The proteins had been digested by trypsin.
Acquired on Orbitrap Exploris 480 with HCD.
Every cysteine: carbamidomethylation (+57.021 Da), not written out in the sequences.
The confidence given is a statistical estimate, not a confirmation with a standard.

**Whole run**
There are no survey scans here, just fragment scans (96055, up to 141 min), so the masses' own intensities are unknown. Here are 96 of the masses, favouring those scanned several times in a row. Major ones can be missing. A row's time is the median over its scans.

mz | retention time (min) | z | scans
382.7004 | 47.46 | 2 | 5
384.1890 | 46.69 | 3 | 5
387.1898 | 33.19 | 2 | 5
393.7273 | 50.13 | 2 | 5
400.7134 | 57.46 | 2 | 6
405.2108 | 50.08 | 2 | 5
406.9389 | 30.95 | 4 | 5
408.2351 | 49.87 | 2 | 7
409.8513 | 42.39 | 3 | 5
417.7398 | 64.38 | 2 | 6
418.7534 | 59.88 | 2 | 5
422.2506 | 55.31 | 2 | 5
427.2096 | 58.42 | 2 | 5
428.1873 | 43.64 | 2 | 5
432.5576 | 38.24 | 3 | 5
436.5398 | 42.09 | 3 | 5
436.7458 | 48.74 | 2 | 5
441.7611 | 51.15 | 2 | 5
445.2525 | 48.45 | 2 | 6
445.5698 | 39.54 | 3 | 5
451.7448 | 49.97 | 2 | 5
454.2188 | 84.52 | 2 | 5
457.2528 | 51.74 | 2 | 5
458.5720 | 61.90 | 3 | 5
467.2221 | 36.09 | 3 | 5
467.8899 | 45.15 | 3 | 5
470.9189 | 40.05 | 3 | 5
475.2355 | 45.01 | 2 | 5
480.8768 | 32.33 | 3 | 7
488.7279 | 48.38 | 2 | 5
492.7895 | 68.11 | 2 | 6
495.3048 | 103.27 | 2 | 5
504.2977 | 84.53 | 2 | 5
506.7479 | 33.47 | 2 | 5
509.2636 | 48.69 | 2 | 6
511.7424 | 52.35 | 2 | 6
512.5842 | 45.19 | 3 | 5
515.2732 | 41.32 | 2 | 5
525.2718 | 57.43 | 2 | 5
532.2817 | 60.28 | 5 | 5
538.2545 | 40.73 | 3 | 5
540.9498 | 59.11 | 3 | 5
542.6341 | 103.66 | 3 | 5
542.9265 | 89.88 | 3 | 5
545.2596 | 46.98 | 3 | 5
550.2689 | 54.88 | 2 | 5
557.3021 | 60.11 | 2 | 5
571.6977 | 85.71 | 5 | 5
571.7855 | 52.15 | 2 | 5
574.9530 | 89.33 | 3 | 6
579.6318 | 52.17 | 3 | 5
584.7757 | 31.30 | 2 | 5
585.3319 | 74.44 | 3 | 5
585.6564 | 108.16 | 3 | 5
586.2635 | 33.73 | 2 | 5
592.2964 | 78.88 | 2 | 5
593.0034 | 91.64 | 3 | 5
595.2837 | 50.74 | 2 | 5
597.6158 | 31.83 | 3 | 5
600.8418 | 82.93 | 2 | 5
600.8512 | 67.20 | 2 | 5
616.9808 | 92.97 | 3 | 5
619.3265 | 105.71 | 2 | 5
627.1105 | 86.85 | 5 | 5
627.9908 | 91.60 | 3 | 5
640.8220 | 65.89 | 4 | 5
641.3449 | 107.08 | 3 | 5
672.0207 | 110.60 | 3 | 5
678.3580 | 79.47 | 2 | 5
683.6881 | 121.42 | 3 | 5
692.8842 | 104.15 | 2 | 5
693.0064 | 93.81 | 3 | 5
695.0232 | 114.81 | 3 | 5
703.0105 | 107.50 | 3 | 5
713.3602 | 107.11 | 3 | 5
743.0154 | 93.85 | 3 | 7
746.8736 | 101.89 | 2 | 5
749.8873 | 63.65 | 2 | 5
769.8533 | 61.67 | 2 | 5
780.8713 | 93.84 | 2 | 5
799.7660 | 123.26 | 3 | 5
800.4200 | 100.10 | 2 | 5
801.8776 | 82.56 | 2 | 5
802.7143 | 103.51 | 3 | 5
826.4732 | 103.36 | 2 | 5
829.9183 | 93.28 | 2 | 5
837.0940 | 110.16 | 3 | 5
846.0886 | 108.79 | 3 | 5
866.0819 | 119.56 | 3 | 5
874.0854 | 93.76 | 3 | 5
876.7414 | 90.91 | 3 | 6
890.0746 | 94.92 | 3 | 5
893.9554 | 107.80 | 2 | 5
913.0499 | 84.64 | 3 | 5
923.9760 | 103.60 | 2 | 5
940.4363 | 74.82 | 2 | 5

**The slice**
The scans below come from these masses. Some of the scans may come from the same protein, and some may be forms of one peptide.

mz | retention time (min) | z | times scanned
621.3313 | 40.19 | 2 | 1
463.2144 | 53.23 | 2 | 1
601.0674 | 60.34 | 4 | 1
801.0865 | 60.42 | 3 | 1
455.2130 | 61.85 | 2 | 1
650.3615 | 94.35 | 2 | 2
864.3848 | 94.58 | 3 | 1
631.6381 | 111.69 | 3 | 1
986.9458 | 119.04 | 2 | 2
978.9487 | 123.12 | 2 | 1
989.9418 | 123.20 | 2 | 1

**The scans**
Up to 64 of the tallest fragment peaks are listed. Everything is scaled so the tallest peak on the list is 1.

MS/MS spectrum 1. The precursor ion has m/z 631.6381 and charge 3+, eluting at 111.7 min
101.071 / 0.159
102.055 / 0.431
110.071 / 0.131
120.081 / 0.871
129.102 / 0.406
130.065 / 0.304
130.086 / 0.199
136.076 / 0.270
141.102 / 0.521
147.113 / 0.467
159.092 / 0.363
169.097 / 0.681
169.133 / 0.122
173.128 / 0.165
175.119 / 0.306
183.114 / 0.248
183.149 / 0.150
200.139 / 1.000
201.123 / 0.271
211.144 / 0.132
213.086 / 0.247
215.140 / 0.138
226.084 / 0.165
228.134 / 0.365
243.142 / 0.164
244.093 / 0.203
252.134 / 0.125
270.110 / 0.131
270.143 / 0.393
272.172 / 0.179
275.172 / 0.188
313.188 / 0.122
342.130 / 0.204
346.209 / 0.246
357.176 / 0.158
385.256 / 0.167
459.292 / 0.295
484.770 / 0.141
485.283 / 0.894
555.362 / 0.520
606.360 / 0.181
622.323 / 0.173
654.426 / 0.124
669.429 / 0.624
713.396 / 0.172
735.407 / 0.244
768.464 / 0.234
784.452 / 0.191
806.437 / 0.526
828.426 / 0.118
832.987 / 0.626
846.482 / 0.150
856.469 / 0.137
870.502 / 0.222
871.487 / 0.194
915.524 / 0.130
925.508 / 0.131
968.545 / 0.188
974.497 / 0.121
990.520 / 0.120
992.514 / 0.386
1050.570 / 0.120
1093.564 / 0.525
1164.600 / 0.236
Proposed sequence: unassigned

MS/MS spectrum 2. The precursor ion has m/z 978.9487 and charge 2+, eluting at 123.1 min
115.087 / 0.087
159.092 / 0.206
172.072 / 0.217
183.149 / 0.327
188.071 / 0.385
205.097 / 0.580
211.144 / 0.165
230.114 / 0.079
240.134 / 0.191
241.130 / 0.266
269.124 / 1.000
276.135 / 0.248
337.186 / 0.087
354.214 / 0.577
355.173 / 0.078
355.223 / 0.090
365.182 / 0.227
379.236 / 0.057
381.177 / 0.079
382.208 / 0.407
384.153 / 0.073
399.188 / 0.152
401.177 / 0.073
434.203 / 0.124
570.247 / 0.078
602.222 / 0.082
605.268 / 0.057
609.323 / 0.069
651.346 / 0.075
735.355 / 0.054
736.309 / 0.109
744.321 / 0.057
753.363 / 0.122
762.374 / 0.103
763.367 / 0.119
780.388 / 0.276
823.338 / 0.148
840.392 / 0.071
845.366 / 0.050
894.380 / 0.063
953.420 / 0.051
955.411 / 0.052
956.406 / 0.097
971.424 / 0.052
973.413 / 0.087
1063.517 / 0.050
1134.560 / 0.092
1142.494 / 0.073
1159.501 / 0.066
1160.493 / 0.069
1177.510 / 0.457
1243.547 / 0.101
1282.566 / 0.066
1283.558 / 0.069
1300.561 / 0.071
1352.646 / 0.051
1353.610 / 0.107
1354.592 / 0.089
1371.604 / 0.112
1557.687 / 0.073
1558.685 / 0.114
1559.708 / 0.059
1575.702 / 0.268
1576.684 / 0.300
Proposed sequence: GNPLPATEPWASMGNTGAW (99%)
Source protein: lactoylglutathione lyase (RL2101, Q1MHH0, Rhizobium johnstonii)
Peak identities: 269.124 = b3, 205.097 = y1, 354.214 = a4, 1177.510 = y11, 382.208 = b4, 183.149 = internal PL-CO, 780.388 = b8, 1575.702 = y15, 241.130 = a3, 276.135 = y2, 365.182 = b4-NH3, 172.072 = b2, 159.092 = W immonium, 211.144 = internal PL, 399.188 = internal PATE, 823.338 = y8, 434.203 = y4, 763.367 = b8-NH3, 1558.685 = y15-H2O isotope, 736.309 = y7, 762.374 = b8-H2O, 1134.560 = b11, 230.114 = internal TGA, 651.346 = b7, 1557.687 = y15-H2O, 609.323 = internal PLPATE, 1160.493 = y11-NH3, 1159.501 = y11-H2O, 894.380 = y9, 379.236 = internal PLPA, 605.268 = y6, 1063.517 = b10

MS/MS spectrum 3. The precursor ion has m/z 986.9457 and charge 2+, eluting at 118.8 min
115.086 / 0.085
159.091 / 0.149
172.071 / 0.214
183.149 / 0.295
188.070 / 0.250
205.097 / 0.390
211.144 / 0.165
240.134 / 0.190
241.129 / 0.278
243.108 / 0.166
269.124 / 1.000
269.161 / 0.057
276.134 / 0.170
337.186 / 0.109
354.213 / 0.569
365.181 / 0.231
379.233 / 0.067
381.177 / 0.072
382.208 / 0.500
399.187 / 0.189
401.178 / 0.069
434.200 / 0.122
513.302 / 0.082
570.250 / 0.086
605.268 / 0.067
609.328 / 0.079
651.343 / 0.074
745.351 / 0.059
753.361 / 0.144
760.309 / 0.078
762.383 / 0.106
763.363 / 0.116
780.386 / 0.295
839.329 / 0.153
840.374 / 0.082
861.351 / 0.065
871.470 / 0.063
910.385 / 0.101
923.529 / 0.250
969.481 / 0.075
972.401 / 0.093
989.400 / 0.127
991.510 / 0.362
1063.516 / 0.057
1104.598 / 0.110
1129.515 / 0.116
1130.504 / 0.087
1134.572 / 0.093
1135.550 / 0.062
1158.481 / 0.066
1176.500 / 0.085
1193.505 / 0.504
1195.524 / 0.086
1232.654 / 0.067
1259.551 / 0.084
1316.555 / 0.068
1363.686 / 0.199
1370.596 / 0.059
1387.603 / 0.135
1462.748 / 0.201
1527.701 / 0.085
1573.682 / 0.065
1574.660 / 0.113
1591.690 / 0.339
Compared with scan 2, this peptide measures about 15.99 Da heavier. Recurring here: that scan's b4, b7, b8, b10, y1, y2, y4 and y6. Shifted by that mass: scan 2's y8 to 839.329, y11 to 1193.505, y15 to 1591.690.
Proposed sequence: GNPLPATEPWASM(+15.99)GNTGAW (99%)
Source protein: lactoylglutathione lyase (RL2101, Q1MHH0, Rhizobium johnstonii)
Peak identities: 269.124 = b3, 354.213 = a4, 1193.505 = y11, 382.208 = b4, 205.097 = y1, 1591.690 = y15, 183.149 = internal PL-CO, 780.386 = b8, 241.129 = a3, 365.181 = b4-NH3, 172.071 = b2, 399.187 = internal PATE, 276.134 = y2, 211.144 = internal PL, 839.329 = y8, 159.091 = W immonium, 434.200 = y4, 763.363 = b8-NH3, 1574.660 = y15-NH3, 762.383 = b8-H2O, 651.343 = b7, 379.233 = internal PLPA, 605.268 = y6, 1573.682 = y15-H2O, 1063.516 = b10

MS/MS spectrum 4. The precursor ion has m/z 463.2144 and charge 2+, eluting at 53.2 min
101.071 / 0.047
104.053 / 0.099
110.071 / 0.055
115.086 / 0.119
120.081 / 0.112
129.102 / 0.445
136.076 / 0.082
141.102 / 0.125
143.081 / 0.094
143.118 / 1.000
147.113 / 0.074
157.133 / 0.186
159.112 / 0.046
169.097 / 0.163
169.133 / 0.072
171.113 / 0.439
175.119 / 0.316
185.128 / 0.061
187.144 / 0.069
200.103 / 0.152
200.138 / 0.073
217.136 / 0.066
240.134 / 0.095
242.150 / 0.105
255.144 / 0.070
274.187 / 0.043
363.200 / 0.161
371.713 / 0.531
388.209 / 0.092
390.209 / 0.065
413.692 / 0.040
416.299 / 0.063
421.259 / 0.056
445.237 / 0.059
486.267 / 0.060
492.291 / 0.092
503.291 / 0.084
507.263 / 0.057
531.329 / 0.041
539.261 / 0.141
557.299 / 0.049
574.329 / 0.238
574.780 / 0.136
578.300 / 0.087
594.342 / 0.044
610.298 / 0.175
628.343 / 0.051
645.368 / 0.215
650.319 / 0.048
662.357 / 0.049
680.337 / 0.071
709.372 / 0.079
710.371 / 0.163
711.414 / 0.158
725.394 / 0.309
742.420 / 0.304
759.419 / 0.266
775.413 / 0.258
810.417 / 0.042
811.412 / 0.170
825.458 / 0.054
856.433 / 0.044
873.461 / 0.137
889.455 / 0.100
Proposed sequence: DGNM(+15.99)AFVR (90%)
Source protein: lactoylglutathione lyase (RL2101, Q1MHH0, Rhizobium johnstonii)
Peak identities: 175.119 = y1, 120.081 = F immonium, 104.053 = M immonium, 492.291 = y4, 421.259 = y3, 274.187 = y2
Another precursor seems to contribute: AVAAGMNPM(+15.99)DLKR, 3+, precursor 463.90. Ions: 171.113 = b2, 242.150 = b3, 416.299 = y3, 531.329 = y4, 775.413 = y6, 889.455 = y7

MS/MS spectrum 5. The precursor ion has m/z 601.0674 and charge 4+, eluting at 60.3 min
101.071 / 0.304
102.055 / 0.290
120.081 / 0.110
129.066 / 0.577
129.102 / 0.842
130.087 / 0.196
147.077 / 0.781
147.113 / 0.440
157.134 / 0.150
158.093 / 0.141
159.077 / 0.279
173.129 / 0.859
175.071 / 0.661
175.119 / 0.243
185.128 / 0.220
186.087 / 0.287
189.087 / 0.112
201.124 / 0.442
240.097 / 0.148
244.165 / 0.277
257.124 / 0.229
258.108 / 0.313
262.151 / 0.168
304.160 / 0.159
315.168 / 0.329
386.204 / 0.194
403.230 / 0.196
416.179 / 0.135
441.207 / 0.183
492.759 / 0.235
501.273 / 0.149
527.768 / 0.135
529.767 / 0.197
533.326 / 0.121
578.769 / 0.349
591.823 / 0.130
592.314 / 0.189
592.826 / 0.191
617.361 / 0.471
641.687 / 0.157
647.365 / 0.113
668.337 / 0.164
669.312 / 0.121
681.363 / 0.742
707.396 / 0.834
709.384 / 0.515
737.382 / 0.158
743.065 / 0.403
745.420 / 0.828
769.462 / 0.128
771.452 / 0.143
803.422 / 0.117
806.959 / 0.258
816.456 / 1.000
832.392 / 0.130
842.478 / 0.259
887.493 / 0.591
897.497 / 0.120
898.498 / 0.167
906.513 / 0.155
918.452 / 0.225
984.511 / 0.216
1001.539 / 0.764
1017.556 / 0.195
Proposed sequence: SSTGEQQAAKPDLAANYRPVGLK (90%)
Source protein: Uncharacterized protein (BMW22_12885, A0A1L3ZA13, Rhizobium leguminosarum)
Peak identities: 129.102 = y1-H2O, 707.396 = y13++, 147.077 = a2, 175.071 = b2, 709.384 = y20+++, 147.113 = y1, 743.065 = y21+++, 258.108 = b3-H2O, 101.071 = Q immonium, 102.055 = E immonium, 842.478 = y16++, 806.959 = y15++, 257.124 = internal AAN, 130.087 = y1-NH3, 906.513 = y17++, 771.452 = y14++, 416.179 = internal TGEQ, 897.497 = y17-H2O++, 647.365 = y18+++

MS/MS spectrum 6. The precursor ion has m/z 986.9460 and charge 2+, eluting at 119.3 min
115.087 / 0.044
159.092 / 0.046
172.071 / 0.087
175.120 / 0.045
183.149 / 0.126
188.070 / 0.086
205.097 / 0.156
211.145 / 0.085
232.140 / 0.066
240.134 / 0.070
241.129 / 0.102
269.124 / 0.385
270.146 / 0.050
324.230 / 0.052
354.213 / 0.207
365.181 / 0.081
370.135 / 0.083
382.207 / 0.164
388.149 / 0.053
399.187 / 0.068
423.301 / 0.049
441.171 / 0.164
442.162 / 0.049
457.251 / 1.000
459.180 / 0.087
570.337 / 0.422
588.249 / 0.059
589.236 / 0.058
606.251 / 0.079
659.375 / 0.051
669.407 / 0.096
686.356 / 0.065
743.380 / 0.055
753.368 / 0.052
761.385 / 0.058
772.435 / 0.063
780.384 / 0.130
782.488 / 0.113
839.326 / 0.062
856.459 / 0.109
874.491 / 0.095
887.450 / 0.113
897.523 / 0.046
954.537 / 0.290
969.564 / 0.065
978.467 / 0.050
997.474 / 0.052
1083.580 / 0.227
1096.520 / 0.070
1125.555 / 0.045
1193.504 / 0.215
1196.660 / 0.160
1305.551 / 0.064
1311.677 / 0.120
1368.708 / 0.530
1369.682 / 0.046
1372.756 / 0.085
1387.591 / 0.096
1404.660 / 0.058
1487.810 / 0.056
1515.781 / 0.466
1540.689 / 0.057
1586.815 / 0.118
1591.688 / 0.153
Same precursor as scan 3 and at about the same time. Recurring here: that scan's b2, b3, b4, b8, y1, y8, y11 and y15.
Proposed sequence: GNPLPATEPWASM(+15.99)GNTGAW (90%)
Source protein: lactoylglutathione lyase (RL2101, Q1MHH0, Rhizobium johnstonii)
Peak identities: 269.124 = b3, 1193.504 = y11, 354.213 = a4, 382.207 = b4, 205.097 = y1, 1591.688 = y15, 780.384 = b8, 241.129 = a3, 172.071 = b2, 365.181 = b4-NH3, 399.187 = internal PATE, 839.326 = y8, 270.146 = internal PAT, 159.092 = W immonium
Another precursor seems to contribute: DGNTAFGDLEGDLVLPQGR, 2+, precursor 987.48. Ions: 175.120 = y1, 232.140 = y2, 388.149 = b4, 457.251 = y4, 459.180 = b5, 570.337 = y5, 606.251 = b6, 669.407 = y6, 782.488 = y7, 954.537 = y9, 1083.580 = y10, 1196.660 = y11, 1305.551 = b13, 1368.708 = y13, 1515.781 = y14, 1586.815 = y15

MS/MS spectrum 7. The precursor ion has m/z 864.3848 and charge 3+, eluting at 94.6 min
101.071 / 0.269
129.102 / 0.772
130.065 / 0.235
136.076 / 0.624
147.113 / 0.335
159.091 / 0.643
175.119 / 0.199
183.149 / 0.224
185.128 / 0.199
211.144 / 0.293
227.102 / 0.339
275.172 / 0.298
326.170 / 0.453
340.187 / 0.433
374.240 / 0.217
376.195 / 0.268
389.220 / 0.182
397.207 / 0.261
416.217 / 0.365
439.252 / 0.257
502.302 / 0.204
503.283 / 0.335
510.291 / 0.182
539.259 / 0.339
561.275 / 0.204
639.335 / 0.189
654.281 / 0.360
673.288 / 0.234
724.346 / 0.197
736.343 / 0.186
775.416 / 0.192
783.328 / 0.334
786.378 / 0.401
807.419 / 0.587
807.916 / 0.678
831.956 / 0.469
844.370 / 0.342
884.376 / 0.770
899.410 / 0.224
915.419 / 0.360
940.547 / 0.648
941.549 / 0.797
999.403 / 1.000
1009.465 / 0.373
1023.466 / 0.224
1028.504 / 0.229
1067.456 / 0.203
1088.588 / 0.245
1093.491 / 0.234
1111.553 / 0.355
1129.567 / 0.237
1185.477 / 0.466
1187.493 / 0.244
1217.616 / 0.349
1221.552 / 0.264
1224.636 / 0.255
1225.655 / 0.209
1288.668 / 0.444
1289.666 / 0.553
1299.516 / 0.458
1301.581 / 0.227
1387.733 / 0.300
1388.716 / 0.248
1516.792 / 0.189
Proposed sequence: SEKAPCLELTYNWDTEDYSGGR (99%)
Source protein: lactoylglutathione lyase (RL2101, Q1MHH0, Rhizobium johnstonii)
Peak identities: 999.403 = y9, 884.376 = y8, 159.091 = W immonium, 136.076 = Y immonium, 1185.477 = y10, 1299.516 = y11, 786.378 = b7, 416.217 = b4, 654.281 = y6, 915.419 = b8, 1111.553 = b10-H2O, 539.259 = y5, 783.328 = y7, 376.195 = y4, 1129.567 = b10, 673.288 = b6, 1028.504 = b9, 175.119 = y1
Another precursor seems to contribute: IPEVAEM(+15.99)PNLIEVQK, 2+, precursor 863.46. Ions: 147.113 = y1, 211.144 = b2, 275.172 = y2, 340.187 = b3, 374.240 = y3, 439.252 = b4, 503.283 = y4, 510.291 = b5, 639.335 = b6, 940.547 = y8

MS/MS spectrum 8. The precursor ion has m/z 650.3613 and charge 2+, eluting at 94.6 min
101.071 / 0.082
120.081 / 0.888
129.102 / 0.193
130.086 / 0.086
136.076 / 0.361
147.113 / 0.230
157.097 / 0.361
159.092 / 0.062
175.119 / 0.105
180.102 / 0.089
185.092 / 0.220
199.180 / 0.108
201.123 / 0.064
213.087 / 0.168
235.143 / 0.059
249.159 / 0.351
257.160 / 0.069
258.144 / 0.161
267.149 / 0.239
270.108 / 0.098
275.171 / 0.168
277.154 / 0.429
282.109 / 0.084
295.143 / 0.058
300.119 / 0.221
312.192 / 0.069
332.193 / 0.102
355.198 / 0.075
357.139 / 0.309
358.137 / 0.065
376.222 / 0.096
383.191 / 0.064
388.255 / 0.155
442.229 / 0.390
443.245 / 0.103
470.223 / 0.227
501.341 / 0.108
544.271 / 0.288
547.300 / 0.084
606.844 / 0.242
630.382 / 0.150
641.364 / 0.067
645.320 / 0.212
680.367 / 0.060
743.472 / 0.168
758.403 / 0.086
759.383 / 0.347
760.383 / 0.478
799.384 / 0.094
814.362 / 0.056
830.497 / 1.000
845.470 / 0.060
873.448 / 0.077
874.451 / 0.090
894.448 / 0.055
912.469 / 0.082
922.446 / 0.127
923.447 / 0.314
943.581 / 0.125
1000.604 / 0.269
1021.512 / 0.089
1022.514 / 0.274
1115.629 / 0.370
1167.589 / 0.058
Proposed sequence: SPDGISIEILQK (99%)
Source protein: lactoylglutathione lyase (RL2101, Q1MHH0, Rhizobium johnstonii)
Peak identities: 830.497 = y7, 442.229 = a5, 1115.629 = y10, 157.097 = a2, 357.139 = b4, 1000.604 = y9, 606.844 = y11++, 147.113 = y1, 470.223 = b5, 300.119 = b3, 185.092 = b2, 129.102 = y1-H2O, 213.087 = internal PD, 275.171 = y2, 743.472 = y6, 258.144 = y2-NH3, 388.255 = y3, 630.382 = y5, 943.581 = y8, 501.341 = y4, 270.108 = internal PDG, 799.384 = b8, 130.086 = y1-NH3, 282.109 = b3-H2O, 912.469 = b9, 101.071 = Q immonium, 257.160 = y2-H2O, 383.191 = internal PDGI, 201.123 = internal IS, 894.448 = b9-H2O
Another precursor seems to contribute: FFNQDKGFGFITPDGGAK, 3+, precursor 649.31. Ions: 295.143 = b2, 332.193 = y4, 544.271 = y6, 645.320 = y7, 758.403 = y8

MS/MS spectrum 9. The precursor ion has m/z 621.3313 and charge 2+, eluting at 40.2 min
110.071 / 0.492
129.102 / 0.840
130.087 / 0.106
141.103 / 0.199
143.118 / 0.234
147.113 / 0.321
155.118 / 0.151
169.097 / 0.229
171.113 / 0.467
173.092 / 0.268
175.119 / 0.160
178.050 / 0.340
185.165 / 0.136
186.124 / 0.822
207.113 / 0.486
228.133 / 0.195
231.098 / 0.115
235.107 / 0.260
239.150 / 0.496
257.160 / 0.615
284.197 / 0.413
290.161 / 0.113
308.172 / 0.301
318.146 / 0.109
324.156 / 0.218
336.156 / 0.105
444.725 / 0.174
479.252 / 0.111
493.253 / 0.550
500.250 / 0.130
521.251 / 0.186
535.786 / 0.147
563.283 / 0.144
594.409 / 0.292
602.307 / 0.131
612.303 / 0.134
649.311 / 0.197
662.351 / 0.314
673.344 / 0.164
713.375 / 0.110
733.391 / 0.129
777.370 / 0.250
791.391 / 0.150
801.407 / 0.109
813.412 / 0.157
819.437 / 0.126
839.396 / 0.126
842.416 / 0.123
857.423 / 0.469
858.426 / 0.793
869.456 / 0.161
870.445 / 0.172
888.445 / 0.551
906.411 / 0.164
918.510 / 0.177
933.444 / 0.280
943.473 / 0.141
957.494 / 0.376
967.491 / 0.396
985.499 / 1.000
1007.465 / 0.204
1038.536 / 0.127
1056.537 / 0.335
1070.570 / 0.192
Proposed sequence: KQPPGSGGKGSGGK (80%) or something unlisted (20%)
Source protein: Replication factor C subunit 1 (CHLRE_12g521200v5, A0A2K3D450, Chlamydomonas reinhardtii), if the peptide is right
Peak identities: 985.499 = y12, 129.102 = y1-H2O, 186.124 = y2-H2O, 257.160 = b2, 888.445 = y11, 493.253 = y12++, 239.150 = b2-H2O, 967.491 = y12-H2O, 147.113 = y1, 444.725 = y11++, 870.445 = y11-H2O, 791.391 = y10, 1038.536 = b12, 819.437 = b9-H2O, 130.087 = y1-NH3

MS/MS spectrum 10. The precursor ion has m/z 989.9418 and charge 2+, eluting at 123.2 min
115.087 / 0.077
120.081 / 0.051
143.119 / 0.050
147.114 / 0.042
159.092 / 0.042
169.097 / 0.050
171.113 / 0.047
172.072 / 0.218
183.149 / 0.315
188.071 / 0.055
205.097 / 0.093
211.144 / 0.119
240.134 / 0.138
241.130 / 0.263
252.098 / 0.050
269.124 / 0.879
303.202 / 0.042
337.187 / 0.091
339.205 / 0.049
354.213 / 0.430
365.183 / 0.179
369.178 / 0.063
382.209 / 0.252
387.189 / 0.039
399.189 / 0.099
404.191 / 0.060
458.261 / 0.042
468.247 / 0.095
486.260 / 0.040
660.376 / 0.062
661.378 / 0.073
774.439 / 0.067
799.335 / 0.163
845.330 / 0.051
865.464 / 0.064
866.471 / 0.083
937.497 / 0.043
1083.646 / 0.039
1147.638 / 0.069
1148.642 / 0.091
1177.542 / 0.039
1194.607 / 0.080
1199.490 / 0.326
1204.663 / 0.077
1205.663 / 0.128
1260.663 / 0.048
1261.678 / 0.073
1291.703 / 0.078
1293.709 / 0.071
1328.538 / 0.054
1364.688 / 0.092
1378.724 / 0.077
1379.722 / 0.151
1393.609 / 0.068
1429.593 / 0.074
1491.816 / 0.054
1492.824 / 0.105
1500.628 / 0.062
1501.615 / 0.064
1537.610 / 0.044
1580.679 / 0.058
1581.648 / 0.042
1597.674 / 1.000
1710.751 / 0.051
Proposed sequence: none found

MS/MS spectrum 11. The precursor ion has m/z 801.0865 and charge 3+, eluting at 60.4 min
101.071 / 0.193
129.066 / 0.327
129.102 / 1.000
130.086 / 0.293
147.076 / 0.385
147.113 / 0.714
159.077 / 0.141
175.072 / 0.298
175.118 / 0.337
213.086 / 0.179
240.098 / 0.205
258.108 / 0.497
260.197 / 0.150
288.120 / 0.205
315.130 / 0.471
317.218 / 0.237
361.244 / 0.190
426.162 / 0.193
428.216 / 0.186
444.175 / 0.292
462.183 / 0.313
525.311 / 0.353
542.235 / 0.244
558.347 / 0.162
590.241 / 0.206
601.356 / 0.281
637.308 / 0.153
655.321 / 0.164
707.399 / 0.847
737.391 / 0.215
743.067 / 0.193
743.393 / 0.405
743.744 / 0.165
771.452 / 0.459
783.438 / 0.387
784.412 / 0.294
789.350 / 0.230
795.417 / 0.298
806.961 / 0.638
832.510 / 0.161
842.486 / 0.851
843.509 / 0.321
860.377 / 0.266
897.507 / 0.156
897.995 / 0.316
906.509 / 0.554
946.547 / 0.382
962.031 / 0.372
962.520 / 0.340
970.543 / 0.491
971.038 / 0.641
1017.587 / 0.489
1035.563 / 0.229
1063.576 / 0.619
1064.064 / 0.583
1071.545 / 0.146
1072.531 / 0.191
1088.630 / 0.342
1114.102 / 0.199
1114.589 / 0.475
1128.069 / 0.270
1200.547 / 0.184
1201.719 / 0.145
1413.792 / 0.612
Same neutral mass as scan 5, in a different charge state and at about the same time. Shared peaks include that scan's b2, y1, y13++, y14++, y15++, y16++, y17++ and y21+++.
Proposed sequence: SSTGEQQAAKPDLAANYRPVGLK (99%)
Source protein: Uncharacterized protein (BMW22_12885, A0A1L3ZA13, Rhizobium leguminosarum)
Peak identities: 129.102 = y1-H2O, 842.486 = y16++, 707.399 = y13++, 147.113 = y1, 971.038 = y18++ isotope, 806.961 = y15++, 1063.576 = y20++, 1413.792 = y13, 906.509 = y17++, 258.108 = b3-H2O, 970.543 = y18++, 1017.587 = y9, 315.130 = b4-H2O, 771.452 = y14++, 147.076 = a2, 946.547 = y8, 962.031 = y18-NH3++, 1088.630 = y10, 897.995 = y17-NH3++, 462.183 = b5, 175.072 = b2, 795.417 = precursor-NH3+++, 130.086 = y1-NH3, 444.175 = b5-H2O, 601.356 = y11++, 1128.069 = b22++, 860.377 = b9, 317.218 = y3, 789.350 = b8, 590.241 = b6, 288.120 = internal TGE, 1114.102 = y21++, 101.071 = Q immonium, 743.067 = y21+++, 1200.547 = b12, 213.086 = internal PD, 832.510 = y7, 897.507 = y17-H2O++, 260.197 = y2, 1071.545 = b21++, 1201.719 = y11, 159.077 = internal TG

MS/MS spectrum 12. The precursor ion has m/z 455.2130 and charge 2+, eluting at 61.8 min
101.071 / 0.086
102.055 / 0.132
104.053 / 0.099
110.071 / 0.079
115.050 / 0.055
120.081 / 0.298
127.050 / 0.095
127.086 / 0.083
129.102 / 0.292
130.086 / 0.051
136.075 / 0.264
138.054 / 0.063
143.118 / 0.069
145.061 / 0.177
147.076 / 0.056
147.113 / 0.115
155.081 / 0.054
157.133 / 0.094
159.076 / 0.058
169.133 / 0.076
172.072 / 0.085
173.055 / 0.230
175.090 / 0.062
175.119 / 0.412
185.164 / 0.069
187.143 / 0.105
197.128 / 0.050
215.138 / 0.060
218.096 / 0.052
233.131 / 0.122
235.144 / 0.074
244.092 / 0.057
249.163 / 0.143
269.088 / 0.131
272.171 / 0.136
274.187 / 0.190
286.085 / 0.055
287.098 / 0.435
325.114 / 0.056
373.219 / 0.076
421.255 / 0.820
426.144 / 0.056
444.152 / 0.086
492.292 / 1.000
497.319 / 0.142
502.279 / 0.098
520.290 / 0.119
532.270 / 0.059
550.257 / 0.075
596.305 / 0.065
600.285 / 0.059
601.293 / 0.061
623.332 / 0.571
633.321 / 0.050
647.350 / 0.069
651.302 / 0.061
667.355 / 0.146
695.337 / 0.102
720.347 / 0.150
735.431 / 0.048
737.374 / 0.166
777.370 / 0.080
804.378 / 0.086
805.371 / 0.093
Against scan 4, this peptide measures about 16.00 Da lighter. Recurring here: scan 4's y1, y2, y3 and y4.
Proposed sequence: DGNMAFVR (90%)
Source protein: lactoylglutathione lyase (RL2101, Q1MHH0, Rhizobium johnstonii)
Peak identities: 492.292 = y4, 421.255 = y3, 623.332 = y5, 287.098 = b3, 175.119 = y1, 120.081 = F immonium, 173.055 = b2, 274.187 = y2, 145.061 = a2, 737.374 = y6, 720.347 = y6-NH3, 269.088 = b3-H2O, 104.053 = M immonium, 172.072 = internal GN, 777.370 = y7-NH3

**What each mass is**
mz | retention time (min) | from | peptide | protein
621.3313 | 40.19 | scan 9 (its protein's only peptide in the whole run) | KQPPGSGGKGSGGK (uncertain) | Replication factor C subunit 1 (A0A2K3D450), if the peptide is right (rests on one peptide)
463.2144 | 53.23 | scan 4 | DGNM(+15.99)AFVR | lactoylglutathione lyase (Q1MHH0)
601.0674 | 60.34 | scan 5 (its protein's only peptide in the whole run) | SSTGEQQAAKPDLAANYRPVGLK | Uncharacterized protein (A0A1L3ZA13) (rests on one peptide)
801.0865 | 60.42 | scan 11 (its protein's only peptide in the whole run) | SSTGEQQAAKPDLAANYRPVGLK | Uncharacterized protein (A0A1L3ZA13) (rests on one peptide)
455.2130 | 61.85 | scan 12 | DGNMAFVR | lactoylglutathione lyase (Q1MHH0)
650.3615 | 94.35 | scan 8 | SPDGISIEILQK | lactoylglutathione lyase (Q1MHH0)
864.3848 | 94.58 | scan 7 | SEKAPCLELTYNWDTEDYSGGR | lactoylglutathione lyase (Q1MHH0)
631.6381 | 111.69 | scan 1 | unassigned | -
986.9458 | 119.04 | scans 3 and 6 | GNPLPATEPWASM(+15.99)GNTGAW | lactoylglutathione lyase (Q1MHH0)
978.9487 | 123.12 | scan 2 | GNPLPATEPWASMGNTGAW | lactoylglutathione lyase (Q1MHH0)
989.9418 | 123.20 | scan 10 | unassigned | -

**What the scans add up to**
- Scans 2, 3, 4, 6, 7, 8 and 12: 4 peptides of lactoylglutathione lyase (RL2101, Q1MHH0, Rhizobium johnstonii). These scans cover residues 55-76 and 108-146 of its 146 residues.